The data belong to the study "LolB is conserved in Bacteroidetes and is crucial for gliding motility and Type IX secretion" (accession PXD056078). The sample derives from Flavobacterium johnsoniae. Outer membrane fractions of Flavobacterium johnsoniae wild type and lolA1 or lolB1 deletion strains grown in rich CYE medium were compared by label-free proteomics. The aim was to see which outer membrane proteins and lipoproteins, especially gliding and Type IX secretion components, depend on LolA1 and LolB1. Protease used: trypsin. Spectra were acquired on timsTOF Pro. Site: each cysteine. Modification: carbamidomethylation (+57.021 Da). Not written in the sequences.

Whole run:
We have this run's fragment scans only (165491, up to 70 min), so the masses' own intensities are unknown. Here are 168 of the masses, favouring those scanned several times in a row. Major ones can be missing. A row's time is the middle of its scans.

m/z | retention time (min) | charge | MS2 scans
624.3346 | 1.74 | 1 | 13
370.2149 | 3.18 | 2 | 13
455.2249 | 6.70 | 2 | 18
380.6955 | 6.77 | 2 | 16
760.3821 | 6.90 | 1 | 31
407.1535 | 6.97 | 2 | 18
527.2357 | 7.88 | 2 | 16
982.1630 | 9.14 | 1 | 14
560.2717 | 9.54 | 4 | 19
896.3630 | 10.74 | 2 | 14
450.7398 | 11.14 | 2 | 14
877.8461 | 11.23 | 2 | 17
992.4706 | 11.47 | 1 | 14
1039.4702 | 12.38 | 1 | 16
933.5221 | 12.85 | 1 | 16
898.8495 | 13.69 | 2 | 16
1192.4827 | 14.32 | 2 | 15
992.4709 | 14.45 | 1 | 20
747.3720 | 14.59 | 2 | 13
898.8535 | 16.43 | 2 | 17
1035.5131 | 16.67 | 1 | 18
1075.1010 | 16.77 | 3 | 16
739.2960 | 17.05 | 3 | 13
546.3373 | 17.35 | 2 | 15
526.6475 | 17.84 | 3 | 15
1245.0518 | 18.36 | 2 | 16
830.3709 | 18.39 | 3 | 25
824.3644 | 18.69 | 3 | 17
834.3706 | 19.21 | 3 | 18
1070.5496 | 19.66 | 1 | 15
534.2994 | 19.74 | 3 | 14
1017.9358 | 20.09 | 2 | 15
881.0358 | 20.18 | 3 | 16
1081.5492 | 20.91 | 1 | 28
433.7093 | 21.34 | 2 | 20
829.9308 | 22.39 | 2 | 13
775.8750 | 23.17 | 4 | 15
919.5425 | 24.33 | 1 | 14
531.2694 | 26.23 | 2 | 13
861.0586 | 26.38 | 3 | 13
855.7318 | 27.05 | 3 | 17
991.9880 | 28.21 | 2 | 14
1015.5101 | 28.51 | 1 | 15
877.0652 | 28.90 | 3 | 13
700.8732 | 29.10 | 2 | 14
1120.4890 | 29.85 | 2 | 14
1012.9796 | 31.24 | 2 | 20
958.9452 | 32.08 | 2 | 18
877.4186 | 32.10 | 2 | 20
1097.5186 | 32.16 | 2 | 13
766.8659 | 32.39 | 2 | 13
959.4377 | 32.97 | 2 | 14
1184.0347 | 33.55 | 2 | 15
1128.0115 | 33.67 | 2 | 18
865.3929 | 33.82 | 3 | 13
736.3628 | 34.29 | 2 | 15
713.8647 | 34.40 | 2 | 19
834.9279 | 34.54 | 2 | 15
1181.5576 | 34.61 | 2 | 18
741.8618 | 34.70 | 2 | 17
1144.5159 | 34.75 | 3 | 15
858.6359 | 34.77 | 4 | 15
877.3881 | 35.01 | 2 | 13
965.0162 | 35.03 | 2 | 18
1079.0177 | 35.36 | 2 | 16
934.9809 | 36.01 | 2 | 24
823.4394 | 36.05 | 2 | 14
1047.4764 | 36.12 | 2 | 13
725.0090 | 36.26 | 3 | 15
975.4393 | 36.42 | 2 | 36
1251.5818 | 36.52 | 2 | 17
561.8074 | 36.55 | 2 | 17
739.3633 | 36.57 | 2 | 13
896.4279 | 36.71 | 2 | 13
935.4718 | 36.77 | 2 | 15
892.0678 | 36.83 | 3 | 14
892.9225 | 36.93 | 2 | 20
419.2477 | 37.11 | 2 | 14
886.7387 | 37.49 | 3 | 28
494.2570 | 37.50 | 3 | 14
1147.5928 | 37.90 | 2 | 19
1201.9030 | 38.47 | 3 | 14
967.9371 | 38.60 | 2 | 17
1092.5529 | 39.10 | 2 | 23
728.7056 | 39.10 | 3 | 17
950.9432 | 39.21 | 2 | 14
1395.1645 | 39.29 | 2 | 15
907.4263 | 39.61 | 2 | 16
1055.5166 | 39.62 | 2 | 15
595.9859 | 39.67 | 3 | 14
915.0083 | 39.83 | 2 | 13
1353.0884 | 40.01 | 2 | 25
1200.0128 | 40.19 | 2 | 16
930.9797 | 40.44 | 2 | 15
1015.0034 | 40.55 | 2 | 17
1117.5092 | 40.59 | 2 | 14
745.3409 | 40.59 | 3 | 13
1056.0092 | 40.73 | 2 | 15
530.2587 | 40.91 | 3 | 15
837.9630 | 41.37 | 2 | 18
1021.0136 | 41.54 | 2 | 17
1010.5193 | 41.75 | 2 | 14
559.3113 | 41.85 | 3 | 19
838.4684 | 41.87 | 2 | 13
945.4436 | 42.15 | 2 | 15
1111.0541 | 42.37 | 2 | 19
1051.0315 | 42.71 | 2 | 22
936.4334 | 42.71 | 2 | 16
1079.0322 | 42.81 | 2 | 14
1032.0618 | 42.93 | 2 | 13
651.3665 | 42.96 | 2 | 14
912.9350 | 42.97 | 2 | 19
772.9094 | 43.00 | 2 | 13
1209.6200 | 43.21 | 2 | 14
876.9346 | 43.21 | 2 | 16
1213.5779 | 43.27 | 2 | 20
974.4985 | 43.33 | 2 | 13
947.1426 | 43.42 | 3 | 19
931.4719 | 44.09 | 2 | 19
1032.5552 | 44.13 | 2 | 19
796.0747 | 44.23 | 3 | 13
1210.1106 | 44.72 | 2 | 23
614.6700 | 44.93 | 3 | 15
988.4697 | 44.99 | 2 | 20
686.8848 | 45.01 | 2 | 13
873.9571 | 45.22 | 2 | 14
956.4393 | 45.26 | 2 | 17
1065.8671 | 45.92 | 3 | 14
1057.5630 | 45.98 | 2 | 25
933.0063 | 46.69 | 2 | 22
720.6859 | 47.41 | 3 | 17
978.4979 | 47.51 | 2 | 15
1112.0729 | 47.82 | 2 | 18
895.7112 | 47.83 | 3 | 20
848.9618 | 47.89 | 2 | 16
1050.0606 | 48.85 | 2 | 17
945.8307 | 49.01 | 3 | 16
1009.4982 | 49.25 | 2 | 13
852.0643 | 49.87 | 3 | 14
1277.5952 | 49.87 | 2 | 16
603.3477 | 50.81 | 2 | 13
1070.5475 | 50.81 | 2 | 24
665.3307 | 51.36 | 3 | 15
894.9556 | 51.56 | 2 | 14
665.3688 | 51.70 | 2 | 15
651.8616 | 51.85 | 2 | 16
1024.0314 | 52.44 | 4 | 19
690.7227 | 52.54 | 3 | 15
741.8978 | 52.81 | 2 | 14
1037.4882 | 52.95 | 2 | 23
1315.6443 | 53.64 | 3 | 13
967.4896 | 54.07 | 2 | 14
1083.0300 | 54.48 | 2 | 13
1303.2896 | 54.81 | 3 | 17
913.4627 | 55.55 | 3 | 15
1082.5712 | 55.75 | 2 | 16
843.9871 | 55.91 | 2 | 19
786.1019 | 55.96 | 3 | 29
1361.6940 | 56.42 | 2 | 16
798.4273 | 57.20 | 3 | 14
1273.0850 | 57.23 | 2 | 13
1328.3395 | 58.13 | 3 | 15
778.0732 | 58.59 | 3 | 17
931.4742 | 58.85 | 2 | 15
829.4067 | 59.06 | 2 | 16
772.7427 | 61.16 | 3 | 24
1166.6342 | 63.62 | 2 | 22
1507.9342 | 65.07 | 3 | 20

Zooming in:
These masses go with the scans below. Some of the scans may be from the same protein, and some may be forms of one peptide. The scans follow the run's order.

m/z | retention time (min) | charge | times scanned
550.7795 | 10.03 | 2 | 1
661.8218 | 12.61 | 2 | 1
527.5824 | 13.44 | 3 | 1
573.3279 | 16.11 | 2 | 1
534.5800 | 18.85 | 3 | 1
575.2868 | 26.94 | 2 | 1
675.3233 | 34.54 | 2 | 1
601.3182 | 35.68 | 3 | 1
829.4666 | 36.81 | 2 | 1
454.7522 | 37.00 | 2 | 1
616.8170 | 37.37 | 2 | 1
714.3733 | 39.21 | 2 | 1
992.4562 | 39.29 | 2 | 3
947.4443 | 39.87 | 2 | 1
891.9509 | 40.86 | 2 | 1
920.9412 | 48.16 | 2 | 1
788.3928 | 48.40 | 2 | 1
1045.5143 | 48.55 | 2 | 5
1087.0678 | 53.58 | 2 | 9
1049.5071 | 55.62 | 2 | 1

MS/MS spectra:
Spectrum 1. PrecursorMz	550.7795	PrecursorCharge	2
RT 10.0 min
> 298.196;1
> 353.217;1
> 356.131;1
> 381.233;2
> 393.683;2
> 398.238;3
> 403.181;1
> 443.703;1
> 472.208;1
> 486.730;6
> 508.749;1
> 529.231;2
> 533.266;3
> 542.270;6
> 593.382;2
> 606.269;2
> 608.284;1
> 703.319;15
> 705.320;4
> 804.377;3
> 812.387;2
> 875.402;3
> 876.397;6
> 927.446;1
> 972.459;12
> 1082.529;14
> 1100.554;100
Candidate peptides: {"KPATPGMENR": 0.99}
Explained peaks: prec (1100.554); y(6) (703.319); y(9) (972.459); y(9)^2 (486.730); prec-NH3^2 (542.270); y(8) (875.402); y(7) (804.377); b(4) (398.238); y(7)-H2O^2 (393.683); y(5) (606.269); b(8) (812.387)

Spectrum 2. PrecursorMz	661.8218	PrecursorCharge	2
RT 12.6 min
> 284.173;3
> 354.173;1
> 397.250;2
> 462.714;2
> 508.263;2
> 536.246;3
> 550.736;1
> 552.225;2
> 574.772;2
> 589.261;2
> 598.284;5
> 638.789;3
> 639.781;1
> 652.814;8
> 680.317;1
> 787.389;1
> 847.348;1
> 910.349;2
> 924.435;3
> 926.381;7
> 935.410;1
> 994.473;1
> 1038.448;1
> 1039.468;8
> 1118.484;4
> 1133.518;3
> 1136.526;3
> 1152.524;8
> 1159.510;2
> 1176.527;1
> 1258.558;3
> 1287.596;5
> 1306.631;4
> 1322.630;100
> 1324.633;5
Candidate peptides: {"GLNGGHSGMDIHK": 0.99}
Explained peaks: prec (1322.630); y(11) (1152.524); b(11) (1039.468); prec-H2O^2 (652.814); b(10) (926.381); y(8) (924.435); y(2) (284.173); y(3) (397.250); y(8)^2 (462.714); b(12)-NH3 (1159.510); b(8) (680.317); y(7) (787.389); b(12) (1176.527)

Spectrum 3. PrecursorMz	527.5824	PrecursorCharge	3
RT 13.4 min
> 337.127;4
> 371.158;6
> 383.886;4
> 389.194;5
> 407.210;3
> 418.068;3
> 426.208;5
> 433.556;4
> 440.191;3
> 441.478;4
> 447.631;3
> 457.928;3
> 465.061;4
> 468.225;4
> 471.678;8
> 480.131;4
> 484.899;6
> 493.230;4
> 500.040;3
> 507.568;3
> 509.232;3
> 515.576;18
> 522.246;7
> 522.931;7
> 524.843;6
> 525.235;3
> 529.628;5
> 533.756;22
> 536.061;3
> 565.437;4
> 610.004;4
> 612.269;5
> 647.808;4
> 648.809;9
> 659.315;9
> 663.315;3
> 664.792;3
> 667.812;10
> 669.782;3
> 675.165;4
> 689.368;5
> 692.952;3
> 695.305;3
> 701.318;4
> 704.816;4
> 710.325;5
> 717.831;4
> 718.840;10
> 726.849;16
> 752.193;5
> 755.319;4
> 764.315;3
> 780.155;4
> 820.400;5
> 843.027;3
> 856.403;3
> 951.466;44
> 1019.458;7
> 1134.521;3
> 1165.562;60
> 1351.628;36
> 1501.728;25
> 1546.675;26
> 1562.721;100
Candidate peptides: {"QTGEVDFDKDRDR": 0.99}
Explained peaks: y(9) (1165.562); y(7) (951.466); y(11) (1351.628); y(8)^2 (533.756); y(12)^2 (726.849); y(11)-NH3^2 (667.812); y(12)^3 (484.899); y(5) (689.368); b(6)-H2O (612.269); y(10)^2 (647.808); y(12)-H2O^2 (717.831); y(8)-NH3^2 (525.235); b(12)-NH3^2 (695.305)

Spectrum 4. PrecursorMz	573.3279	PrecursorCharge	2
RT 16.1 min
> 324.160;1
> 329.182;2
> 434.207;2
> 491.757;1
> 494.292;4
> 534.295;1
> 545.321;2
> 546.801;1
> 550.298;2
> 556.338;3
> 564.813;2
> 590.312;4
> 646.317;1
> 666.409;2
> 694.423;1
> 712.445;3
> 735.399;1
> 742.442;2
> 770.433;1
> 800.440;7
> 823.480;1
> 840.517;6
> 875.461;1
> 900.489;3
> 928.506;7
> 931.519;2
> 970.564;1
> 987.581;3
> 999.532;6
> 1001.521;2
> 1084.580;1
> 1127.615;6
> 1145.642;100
Candidate peptides: {"GTFQRPLQAK": 0.99}
Explained peaks: prec (1145.642); b(7) (800.440); b(8) (928.506); y(7) (840.517); b(9) (999.532); y(8)^2 (494.292); b(5) (590.312); y(5) (556.338); y(6) (712.445); y(8) (987.581); prec-NH3^2 (564.813); y(3)-NH3 (329.182); b(4) (434.207); y(8)-NH3 (970.564); y(7)-NH3 (823.480); b(9)-NH3^2 (491.757)

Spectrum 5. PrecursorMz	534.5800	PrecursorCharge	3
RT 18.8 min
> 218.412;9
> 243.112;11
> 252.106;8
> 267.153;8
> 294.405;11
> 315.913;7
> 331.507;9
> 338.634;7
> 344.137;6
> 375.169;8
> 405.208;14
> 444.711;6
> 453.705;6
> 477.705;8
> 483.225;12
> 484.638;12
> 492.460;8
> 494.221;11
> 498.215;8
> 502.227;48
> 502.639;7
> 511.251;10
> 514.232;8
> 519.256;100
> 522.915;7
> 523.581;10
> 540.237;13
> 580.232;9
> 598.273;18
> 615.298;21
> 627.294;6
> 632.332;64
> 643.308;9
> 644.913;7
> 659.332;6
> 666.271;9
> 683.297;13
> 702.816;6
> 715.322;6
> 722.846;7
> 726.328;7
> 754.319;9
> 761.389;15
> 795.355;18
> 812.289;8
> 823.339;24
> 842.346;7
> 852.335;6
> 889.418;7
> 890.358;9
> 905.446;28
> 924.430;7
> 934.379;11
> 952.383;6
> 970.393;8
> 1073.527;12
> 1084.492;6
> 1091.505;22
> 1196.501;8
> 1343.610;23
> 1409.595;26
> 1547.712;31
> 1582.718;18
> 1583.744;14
Candidate peptides: {"GTTNHWGSEINTER": 0.99}
Explained peaks: y(4) (519.256); y(5) (632.332); y(4)-NH3 (502.227); y(8) (905.446); b(13)-H2O (1409.595); b(8)-H2O (823.339); y(9) (1091.505); y(5)-NH3 (615.298); y(6) (761.389); y(3) (405.208); b(7) (754.319); internal NH (252.106); b(9) (970.393); a(7) (726.328); b(9)-H2O (952.383); y(8)-NH3^2 (444.711)

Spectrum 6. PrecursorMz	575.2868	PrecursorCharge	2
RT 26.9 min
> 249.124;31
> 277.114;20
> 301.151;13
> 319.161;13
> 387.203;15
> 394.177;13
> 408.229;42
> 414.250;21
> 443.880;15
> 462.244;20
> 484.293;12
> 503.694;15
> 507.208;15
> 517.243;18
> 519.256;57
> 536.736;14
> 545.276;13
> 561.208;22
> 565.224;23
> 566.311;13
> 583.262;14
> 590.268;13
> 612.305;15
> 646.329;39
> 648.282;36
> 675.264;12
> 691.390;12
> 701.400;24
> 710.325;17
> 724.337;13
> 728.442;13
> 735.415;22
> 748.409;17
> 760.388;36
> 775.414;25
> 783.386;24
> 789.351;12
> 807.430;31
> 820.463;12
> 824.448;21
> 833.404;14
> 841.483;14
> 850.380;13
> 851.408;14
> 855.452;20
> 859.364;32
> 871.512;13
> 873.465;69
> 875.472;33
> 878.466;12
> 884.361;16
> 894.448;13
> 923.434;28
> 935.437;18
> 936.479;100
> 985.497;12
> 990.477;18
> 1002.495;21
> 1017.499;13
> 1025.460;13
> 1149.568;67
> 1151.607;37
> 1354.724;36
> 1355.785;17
Candidate peptides: {"FELNTHFNK": 0.99}
Explained peaks: y(7) (873.465); prec (1149.568); y(3) (408.229); y(5) (646.329); y(6) (760.388); a(2) (249.124); y(8) (1002.495); b(2) (277.114); y(7)-H2O (855.452); b(6)-H2O (724.337); y(4) (545.276)

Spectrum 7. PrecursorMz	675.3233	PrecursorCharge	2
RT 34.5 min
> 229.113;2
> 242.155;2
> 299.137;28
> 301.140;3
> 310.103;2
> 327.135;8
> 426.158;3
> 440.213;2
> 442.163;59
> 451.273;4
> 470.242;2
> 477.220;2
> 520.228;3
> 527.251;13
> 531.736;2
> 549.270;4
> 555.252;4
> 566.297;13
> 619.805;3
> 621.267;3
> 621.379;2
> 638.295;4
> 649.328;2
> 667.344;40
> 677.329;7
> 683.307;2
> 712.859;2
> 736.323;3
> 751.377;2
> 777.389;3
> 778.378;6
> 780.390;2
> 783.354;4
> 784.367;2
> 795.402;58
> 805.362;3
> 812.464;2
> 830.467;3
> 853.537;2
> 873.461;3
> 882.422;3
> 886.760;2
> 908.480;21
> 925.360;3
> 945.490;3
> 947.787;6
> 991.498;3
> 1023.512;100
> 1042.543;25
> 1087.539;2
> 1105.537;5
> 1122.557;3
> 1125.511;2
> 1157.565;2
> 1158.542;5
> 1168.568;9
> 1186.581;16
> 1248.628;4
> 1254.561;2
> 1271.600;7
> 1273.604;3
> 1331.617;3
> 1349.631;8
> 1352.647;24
Candidate peptides: {"YYDIQTDYLR": 0.99}
Explained peaks: y(8) (1023.512); b(3) (442.163); y(6) (795.402); y(5) (667.344); a(2) (299.137); y(7) (908.480); y(9) (1186.581); y(4) (566.297); a(4) (527.251); y(9)-H2O (1168.568); b(2) (327.135); y(6)-NH3 (778.378); b(4) (555.252); y(3) (451.273); y(4)-NH3 (549.270); y(6)-H2O (777.389); b(5) (683.307); y(5)-H2O (649.328)

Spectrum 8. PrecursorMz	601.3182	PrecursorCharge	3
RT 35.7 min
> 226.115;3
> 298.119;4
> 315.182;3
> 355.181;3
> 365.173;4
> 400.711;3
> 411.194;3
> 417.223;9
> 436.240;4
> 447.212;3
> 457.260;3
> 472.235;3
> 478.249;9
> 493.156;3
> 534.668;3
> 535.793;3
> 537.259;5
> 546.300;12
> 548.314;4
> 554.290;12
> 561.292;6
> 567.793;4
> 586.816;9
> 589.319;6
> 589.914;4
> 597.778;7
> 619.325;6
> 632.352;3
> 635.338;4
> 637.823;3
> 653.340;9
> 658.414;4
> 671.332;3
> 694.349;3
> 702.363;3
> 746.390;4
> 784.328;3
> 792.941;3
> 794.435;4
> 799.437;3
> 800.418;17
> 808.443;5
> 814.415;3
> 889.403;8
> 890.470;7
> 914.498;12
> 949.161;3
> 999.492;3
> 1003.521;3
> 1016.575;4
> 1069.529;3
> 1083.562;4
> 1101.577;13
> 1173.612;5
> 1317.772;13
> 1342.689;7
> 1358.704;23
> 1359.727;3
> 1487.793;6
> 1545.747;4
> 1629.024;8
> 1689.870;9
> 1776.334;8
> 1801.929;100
Candidate peptides: {"LSDKWATSLFVHGNAR": 0.50, "ISDKWATSLFVHGNAR": 0.50}
I/L variants: identical fragment masses.
Explained peaks, assuming the first: y(12) (1358.704); y(7) (800.418); y(10) (1101.577); y(5) (554.290); y(11)^2 (586.816); y(4) (417.223); y(6) (653.340); y(5)-NH3 (537.259); y(10)-H2O (1083.562); y(12)-NH3^2 (671.332); y(7)^2 (400.711); b(15)^2 (814.415); y(8)^2 (457.260)

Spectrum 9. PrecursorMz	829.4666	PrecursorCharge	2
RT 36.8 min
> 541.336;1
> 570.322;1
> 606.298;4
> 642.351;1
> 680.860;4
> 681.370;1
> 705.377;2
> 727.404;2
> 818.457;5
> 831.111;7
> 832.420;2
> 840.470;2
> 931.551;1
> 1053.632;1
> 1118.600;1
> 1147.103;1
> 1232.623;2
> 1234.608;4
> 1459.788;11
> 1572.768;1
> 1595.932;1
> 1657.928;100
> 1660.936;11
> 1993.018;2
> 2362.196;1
Candidate peptides: {"VVVKDGEILVGCLTR": 0.99}
Explained peaks: prec (1657.928); y(13) (1459.788); y(7) (818.457); y(5) (606.298); y(12)^2 (680.860); b(8) (840.470); y(11) (1232.623); b(7) (727.404); y(6) (705.377); b(5) (541.336); y(8) (931.551)

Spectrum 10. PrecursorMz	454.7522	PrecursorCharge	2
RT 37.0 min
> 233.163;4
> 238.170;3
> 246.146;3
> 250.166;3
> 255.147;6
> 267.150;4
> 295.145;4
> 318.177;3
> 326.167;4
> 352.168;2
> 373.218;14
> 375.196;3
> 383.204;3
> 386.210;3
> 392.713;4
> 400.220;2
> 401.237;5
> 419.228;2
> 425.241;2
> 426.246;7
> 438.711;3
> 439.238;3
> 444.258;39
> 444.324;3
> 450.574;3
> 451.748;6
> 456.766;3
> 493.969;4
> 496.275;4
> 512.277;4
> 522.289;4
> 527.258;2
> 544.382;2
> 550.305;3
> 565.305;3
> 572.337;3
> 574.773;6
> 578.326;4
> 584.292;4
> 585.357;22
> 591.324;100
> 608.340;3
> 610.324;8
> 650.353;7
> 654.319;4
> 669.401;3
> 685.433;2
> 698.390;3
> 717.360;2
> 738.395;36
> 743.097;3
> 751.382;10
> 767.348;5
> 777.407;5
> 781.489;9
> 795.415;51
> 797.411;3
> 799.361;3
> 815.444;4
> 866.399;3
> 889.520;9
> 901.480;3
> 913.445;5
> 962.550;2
Candidate peptides: {"LGFFATPR": 0.99}
Explained peaks: y(5) (591.324); y(7) (795.415); y(4) (444.258); y(6) (738.395); y(3) (373.218); y(4)-H2O (426.246); y(2)-NH3 (255.147); y(7)-H2O (777.407); internal FF-CO (267.150); internal FF (295.145); b(3) (318.177); internal GFF (352.168)

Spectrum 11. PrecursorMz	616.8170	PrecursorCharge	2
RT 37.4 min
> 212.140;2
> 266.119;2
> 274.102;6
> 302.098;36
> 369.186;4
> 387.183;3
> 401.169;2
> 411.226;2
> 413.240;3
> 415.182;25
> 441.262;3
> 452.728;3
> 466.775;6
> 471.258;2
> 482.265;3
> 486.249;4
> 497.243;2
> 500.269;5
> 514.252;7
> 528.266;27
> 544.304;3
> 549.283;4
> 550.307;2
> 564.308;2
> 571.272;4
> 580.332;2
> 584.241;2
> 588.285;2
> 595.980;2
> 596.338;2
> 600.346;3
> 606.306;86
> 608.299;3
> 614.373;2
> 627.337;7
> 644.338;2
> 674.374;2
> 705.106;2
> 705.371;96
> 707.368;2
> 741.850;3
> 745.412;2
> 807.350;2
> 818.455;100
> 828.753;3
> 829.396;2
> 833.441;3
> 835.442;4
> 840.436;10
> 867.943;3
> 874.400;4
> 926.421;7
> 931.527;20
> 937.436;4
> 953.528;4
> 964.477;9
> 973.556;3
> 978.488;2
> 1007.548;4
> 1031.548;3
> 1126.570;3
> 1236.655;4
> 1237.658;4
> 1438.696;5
Compared with scan 9, the neutral mass is about 425.30 Da lighter. Recurring here: that scan's y(5), y(6) and y(7). Moved by the same mass: scan 9's b(7) to 302.098 (b(3) here), b(8) to 415.182 (b(4) here).
Candidate peptides: {"DGEILVGCLTR": 0.99}
Explained peaks: y(7) (818.455); y(6) (705.371); y(5) (606.306); b(3) (302.098); b(5) (528.266); b(4) (415.182); b(6) (627.337); a(3) (274.102); a(5) (500.269); y(4) (549.283); prec-NH3^2 (608.299); internal GEIL (413.240)

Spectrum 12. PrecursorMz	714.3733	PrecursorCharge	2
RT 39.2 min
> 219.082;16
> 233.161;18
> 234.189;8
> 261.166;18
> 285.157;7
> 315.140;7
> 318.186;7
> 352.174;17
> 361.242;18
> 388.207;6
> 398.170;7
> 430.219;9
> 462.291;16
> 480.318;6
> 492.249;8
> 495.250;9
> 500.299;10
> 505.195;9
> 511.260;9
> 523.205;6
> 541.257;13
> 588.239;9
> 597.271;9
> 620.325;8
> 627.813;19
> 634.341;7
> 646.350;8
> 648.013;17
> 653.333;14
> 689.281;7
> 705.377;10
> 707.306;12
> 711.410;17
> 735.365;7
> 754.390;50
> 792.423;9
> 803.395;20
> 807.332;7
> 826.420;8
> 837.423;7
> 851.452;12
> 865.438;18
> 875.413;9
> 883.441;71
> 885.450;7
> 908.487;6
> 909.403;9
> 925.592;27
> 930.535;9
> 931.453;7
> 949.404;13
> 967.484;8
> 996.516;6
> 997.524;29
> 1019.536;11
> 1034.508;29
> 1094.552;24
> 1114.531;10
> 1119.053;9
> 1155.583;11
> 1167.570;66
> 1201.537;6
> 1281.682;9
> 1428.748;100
Candidate peptides: {"FLGNLEYETTLK": 0.99}
Explained peaks: y(7) (883.441); y(10) (1167.570); y(6) (754.390); y(3) (361.242); a(2) (233.161); y(7)-H2O (865.438); y(4) (462.291); prec-H2O^2 (705.377); b(7) (837.423); b(3) (318.186); internal LGN (285.157); internal EYET (523.205); y(8) (996.516)

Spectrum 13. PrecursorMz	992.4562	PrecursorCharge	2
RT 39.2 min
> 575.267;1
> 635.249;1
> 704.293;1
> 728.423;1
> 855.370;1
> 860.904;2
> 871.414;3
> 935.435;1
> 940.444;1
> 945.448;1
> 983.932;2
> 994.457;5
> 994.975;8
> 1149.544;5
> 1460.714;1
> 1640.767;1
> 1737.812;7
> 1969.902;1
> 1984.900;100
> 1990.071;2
Candidate peptides: {"DMPYQSIGFQNAFNSHK": 0.90}
Explained peaks: y(15) (1737.812); y(10) (1149.544); y(15)-NH3^2 (860.904); prec-NH3^2 (983.932); b(5) (635.249); y(14) (1640.767); y(13)-NH3 (1460.714); y(10)^2 (575.267); y(8) (945.448)

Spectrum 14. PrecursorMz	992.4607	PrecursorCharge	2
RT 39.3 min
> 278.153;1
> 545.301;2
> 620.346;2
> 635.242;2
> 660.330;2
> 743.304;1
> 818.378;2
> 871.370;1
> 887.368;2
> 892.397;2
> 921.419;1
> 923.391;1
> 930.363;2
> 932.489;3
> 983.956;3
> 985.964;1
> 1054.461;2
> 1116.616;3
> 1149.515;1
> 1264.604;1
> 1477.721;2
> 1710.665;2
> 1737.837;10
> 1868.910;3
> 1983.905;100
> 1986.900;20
Candidate peptides: {"DMPYQSIGFQNAFNSHK": 0.90}
Explained peaks: prec (1983.905); y(15) (1737.837); prec-NH3^2 (983.956); y(16) (1868.910); y(13) (1477.721); b(8) (892.397); b(5) (635.242); b(10)-H2O (1149.515)

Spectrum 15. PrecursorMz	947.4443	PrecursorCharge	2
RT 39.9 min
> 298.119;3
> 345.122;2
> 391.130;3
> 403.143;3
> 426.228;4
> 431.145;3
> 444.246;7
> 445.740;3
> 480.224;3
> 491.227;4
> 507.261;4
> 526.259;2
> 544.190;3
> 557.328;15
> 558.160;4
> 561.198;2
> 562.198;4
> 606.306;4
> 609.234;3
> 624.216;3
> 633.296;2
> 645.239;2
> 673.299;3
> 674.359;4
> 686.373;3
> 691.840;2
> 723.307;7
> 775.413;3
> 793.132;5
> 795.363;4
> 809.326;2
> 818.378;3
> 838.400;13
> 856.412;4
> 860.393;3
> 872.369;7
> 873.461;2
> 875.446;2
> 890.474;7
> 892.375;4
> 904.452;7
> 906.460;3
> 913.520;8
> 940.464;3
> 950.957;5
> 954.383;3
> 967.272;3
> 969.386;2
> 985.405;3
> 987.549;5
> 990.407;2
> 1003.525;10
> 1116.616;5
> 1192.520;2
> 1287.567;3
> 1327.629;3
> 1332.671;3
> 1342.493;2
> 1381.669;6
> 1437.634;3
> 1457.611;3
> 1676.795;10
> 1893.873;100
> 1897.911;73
Candidate peptides: {"MSPDMTDLVETSNNIAR": 0.90}
Explained peaks: prec (1893.873); y(15)^2 (838.400); y(9) (1003.525); y(8) (904.452); y(10) (1116.616); y(6) (674.359); b(5) (562.198); y(7) (775.413); b(5)-H2O (544.190); y(12) (1332.671); b(3)-H2O (298.119); b(6)-H2O (645.239)

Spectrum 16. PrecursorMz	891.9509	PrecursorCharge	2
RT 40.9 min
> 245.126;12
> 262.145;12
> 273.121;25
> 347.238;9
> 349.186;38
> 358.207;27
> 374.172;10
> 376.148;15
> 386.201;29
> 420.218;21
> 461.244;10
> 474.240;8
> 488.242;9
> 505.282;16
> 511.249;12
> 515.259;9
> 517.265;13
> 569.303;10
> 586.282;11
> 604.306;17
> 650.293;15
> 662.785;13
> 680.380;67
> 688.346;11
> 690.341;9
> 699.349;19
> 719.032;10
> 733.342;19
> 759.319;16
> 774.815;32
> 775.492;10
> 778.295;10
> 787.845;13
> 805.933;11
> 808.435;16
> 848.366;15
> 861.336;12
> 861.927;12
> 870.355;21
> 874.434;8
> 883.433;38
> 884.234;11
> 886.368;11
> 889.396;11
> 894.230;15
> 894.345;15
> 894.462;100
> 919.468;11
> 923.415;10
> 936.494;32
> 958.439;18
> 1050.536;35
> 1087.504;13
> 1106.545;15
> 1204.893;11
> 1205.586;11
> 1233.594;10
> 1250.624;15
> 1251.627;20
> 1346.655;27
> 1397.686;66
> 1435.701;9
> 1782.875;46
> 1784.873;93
Candidate peptides: {"SANIFAENQQLFASSR": 0.99}
Explained peaks: y(6) (680.380); y(12) (1397.686); prec (1782.875); y(3) (349.186); prec-NH3^2 (883.433); y(9) (1050.536); y(8) (936.494); b(4) (386.201); a(4) (358.207); b(12)-NH3 (1346.655); b(3) (273.121); y(4) (420.218); y(11)+i (1251.627); y(12)^2 (699.349); b(7) (733.342); b(9)-NH3 (958.439); b(6) (604.306); y(7) (808.435); y(11) (1250.624); y(9)-NH3^2 (517.265); a(3) (245.126); y(8)-NH3 (919.468); y(11)-NH3 (1233.594); internal IFAE (461.244); b(5)-H2O (515.259); y(12)-H2O^2 (690.341)

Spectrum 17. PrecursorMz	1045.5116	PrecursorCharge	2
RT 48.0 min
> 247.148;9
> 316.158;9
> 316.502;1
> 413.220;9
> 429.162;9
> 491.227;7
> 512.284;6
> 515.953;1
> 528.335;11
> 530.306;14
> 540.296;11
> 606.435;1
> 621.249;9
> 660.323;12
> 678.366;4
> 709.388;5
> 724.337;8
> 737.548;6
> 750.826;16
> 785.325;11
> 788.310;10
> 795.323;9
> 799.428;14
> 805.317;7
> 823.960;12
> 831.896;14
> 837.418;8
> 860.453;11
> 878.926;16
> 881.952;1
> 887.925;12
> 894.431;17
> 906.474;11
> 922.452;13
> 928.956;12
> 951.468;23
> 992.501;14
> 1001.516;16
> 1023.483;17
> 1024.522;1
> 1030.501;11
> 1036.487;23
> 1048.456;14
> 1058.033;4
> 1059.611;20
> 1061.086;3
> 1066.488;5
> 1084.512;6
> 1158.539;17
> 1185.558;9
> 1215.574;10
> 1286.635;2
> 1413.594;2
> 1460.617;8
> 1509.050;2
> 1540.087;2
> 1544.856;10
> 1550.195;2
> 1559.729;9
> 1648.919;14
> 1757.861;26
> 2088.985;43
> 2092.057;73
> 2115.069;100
Candidate peptides: {"VFSPVFEVYAGGENIGNYK": 0.90}
Explained peaks: y(9) (951.468); y(8) (894.431); y(16)^2 (878.926); b(5) (530.306); y(17)^2 (922.452); b(2) (247.148); b(4)-H2O (413.220); y(11) (1185.558); y(7) (837.418); b(5)-H2O (512.284)

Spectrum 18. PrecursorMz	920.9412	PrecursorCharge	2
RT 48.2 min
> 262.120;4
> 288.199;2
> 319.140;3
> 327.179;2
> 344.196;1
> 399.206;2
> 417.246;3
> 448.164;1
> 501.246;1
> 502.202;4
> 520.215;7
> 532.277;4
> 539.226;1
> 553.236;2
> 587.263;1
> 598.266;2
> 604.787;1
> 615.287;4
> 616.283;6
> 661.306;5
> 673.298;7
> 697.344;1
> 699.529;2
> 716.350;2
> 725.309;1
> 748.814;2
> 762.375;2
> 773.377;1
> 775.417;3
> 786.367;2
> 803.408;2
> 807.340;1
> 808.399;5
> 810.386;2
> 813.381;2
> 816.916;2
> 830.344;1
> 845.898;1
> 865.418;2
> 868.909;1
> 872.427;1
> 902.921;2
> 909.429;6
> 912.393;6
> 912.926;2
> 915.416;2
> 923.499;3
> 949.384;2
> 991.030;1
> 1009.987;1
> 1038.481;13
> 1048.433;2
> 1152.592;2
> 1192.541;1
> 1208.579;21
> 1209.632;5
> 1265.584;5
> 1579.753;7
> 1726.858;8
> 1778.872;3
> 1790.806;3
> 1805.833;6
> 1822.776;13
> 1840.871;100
Candidate peptides: {"NFGNSLGLETFEDEIR": 0.99}
Explained peaks: prec (1840.871); y(10) (1208.579); y(8) (1038.481); y(15) (1726.858); b(7)-NH3 (673.298); y(14) (1579.753); b(5) (520.215); b(6)-NH3 (616.283); y(7) (909.429); y(5) (661.306); y(6) (808.399); b(5)-H2O (502.202); b(2) (262.120); b(6)-H2O (615.287); y(4) (532.277); y(3) (417.246); b(3) (319.140); b(8)-NH3 (786.367); y(2) (288.199); b(9)-NH3 (915.416); b(8) (803.408); y(10)^2 (604.787)

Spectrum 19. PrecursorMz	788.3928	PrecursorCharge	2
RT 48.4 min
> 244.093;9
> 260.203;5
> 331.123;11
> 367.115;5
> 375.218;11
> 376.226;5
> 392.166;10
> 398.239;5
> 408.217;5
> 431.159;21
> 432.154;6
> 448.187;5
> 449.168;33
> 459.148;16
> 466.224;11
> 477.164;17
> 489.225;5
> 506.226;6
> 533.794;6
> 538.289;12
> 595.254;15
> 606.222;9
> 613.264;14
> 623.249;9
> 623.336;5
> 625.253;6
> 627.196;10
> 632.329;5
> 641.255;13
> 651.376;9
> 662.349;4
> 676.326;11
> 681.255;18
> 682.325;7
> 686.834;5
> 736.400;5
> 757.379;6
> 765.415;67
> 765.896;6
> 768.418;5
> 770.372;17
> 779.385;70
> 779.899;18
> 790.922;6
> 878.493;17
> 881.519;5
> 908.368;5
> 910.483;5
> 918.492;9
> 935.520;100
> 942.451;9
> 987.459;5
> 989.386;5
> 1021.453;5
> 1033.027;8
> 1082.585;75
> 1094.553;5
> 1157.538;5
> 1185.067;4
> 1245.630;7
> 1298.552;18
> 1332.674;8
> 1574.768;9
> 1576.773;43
Candidate peptides: {"QDSYFGLNLYDIK": 0.99}
Explained peaks: y(8) (935.520); y(9) (1082.585); prec-H2O^2 (779.385); y(6) (765.415); b(6)-NH3 (681.255); b(11)-H2O (1298.552); b(4)-NH3 (477.164); y(7) (878.493); a(5) (613.264); b(5) (641.255); y(4) (538.289); b(3) (331.123); y(3) (375.218); y(5) (651.376); y(8)-NH3 (918.492); b(5)-H2O (623.249); b(2) (244.093); y(11) (1332.674); y(10) (1245.630); internal NLYD (506.226); internal GLNL (398.239); b(8)-NH3 (908.368); b(9)-NH3 (1021.453); y(10)^2 (623.336)

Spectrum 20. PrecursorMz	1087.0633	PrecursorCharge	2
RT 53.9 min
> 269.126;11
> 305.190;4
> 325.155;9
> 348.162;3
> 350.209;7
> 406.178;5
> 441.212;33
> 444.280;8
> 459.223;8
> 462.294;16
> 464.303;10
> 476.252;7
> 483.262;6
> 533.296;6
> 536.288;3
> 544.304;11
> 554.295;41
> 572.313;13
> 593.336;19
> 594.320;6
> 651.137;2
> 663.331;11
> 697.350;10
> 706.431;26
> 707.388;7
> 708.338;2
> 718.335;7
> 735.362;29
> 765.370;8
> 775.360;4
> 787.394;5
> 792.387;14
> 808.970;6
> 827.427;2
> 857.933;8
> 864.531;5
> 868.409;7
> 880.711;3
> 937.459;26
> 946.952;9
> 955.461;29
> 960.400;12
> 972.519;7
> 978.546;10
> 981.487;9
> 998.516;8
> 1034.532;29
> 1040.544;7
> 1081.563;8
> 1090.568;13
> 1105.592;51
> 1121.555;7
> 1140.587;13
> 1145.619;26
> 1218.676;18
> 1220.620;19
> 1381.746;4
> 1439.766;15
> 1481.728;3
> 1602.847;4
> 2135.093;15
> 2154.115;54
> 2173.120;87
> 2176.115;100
Candidate peptides: unidentified
Part of the spectrum fits: GATASALYGYLAGNGVLMITTK, charge 2, m/z 1086.57; its peaks: b(6) (459.223); y(4) (462.294); y(5) (593.336); b(8) (735.362); b(9) (792.387)

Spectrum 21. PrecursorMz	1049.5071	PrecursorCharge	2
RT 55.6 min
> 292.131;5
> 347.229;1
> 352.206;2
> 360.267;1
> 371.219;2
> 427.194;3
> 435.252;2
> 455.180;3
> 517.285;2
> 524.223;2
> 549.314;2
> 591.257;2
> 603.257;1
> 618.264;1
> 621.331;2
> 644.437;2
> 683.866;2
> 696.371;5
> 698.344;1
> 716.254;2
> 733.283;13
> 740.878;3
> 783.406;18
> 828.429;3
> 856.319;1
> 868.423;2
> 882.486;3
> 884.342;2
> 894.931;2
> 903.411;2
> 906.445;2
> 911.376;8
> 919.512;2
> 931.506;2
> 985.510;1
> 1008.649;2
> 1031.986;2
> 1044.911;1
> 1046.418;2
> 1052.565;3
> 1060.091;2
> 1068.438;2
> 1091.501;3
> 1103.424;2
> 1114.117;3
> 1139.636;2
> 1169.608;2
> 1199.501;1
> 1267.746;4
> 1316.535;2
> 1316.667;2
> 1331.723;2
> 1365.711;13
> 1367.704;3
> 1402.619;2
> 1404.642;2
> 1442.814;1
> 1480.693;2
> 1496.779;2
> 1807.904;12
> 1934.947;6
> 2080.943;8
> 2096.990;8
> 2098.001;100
Candidate peptides: {"YQYYDPESGLVSFINFR": 0.99}
Explained peaks: prec (2098.001); y(6) (783.406); y(12) (1365.711); b(5) (733.283); y(16) (1934.947); y(5) (696.371); b(2) (292.131); a(3) (427.194); y(7) (882.486); y(13)^2 (740.878); y(4) (549.314); b(8) (1046.418); b(9) (1103.424); b(5)-NH3 (716.254); b(12) (1402.619); y(15)-H2O^2 (894.931); y(10) (1139.636); b(4) (618.264); b(10)-NH3 (1199.501)

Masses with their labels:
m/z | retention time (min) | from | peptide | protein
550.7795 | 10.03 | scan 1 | KPATPGMENR | Cytosol non-specific dipeptidase (A5FH86)
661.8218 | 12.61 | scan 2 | GLNGGHSGMDIHK | Cytosol non-specific dipeptidase (A5FH86)
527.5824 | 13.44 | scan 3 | QTGEVDFDKDRDR | Outer membrane receptor for ferrienterochelin and colicins (A0A1M5GNE7)
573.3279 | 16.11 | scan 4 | GTFQRPLQAK | Outer membrane receptor for ferrienterochelin and colicins (A0A1M5GNE7)
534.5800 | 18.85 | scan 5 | GTTNHWGSEINTER | Outer membrane receptor for ferrienterochelin and colicins (A0A1M5GNE7)
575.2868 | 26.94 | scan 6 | FELNTHFNK | Outer membrane receptor for ferrienterochelin and colicins (A0A1M5GNE7)
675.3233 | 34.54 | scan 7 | YYDIQTDYLR | Outer membrane receptor for ferrienterochelin and colicins (A0A1M5GNE7)
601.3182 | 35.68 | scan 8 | LSDKWATSLFVHGNAR (I or L uncertain) | Outer membrane receptor for ferrienterochelin and colicins (A0A1M5GNE7)
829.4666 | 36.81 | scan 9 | VVVKDGEILVGCLTR | Cytosol non-specific dipeptidase (A5FH86)
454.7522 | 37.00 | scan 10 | LGFFATPR | Outer membrane receptor for ferrienterochelin and colicins (A0A1M5GNE7)
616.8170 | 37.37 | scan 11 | DGEILVGCLTR | Cytosol non-specific dipeptidase (A5FH86)
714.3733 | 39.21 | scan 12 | FLGNLEYETTLK | Outer membrane receptor for ferrienterochelin and colicins (A0A1M5GNE7)
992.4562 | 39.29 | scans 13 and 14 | DMPYQSIGFQNAFNSHK | Outer membrane receptor for ferrienterochelin and colicins (A0A1M5GNE7)
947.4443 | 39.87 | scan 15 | MSPDMTDLVETSNNIAR | Cytosol non-specific dipeptidase (A5FH86)
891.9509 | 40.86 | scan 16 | SANIFAENQQLFASSR | Outer membrane receptor for ferrienterochelin and colicins (A0A1M5GNE7)
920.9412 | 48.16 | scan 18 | NFGNSLGLETFEDEIR | Cytosol non-specific dipeptidase (A5FH86)
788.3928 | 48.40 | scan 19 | QDSYFGLNLYDIK | Outer membrane receptor for ferrienterochelin and colicins (A0A1M5GNE7)
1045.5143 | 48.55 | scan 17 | VFSPVFEVYAGGENIGNYK | Outer membrane receptor for ferrienterochelin and colicins (A0A1M5GNE7)
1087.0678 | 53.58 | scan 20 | unknown | -
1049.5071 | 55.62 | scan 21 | YQYYDPESGLVSFINFR | Outer membrane receptor for ferrienterochelin and colicins (A0A1M5GNE7)

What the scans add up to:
- Scans 1, 2, 9, 11, 15 and 18: 6 peptides of Cytosol non-specific dipeptidase (Fjoh_2400, A5FH86). These scans cover residues 39-54, 60-69, 211-223 and 335-366 of its 486 residues.
- Scans 3, 4, 5, 6, 7, 8, 10, 12, 13, 14, 16, 17, 19 and 21: 13 peptides of Outer membrane receptor for ferrienterochelin and colicins (SAMN05444388_101491, A0A1M5GNE7). These scans cover residues 170-178, 180-195, 221-237, 244-270, 283-312, 388-395, 418-433, 530-549, 552-563 and 611-629 of its 668 residues.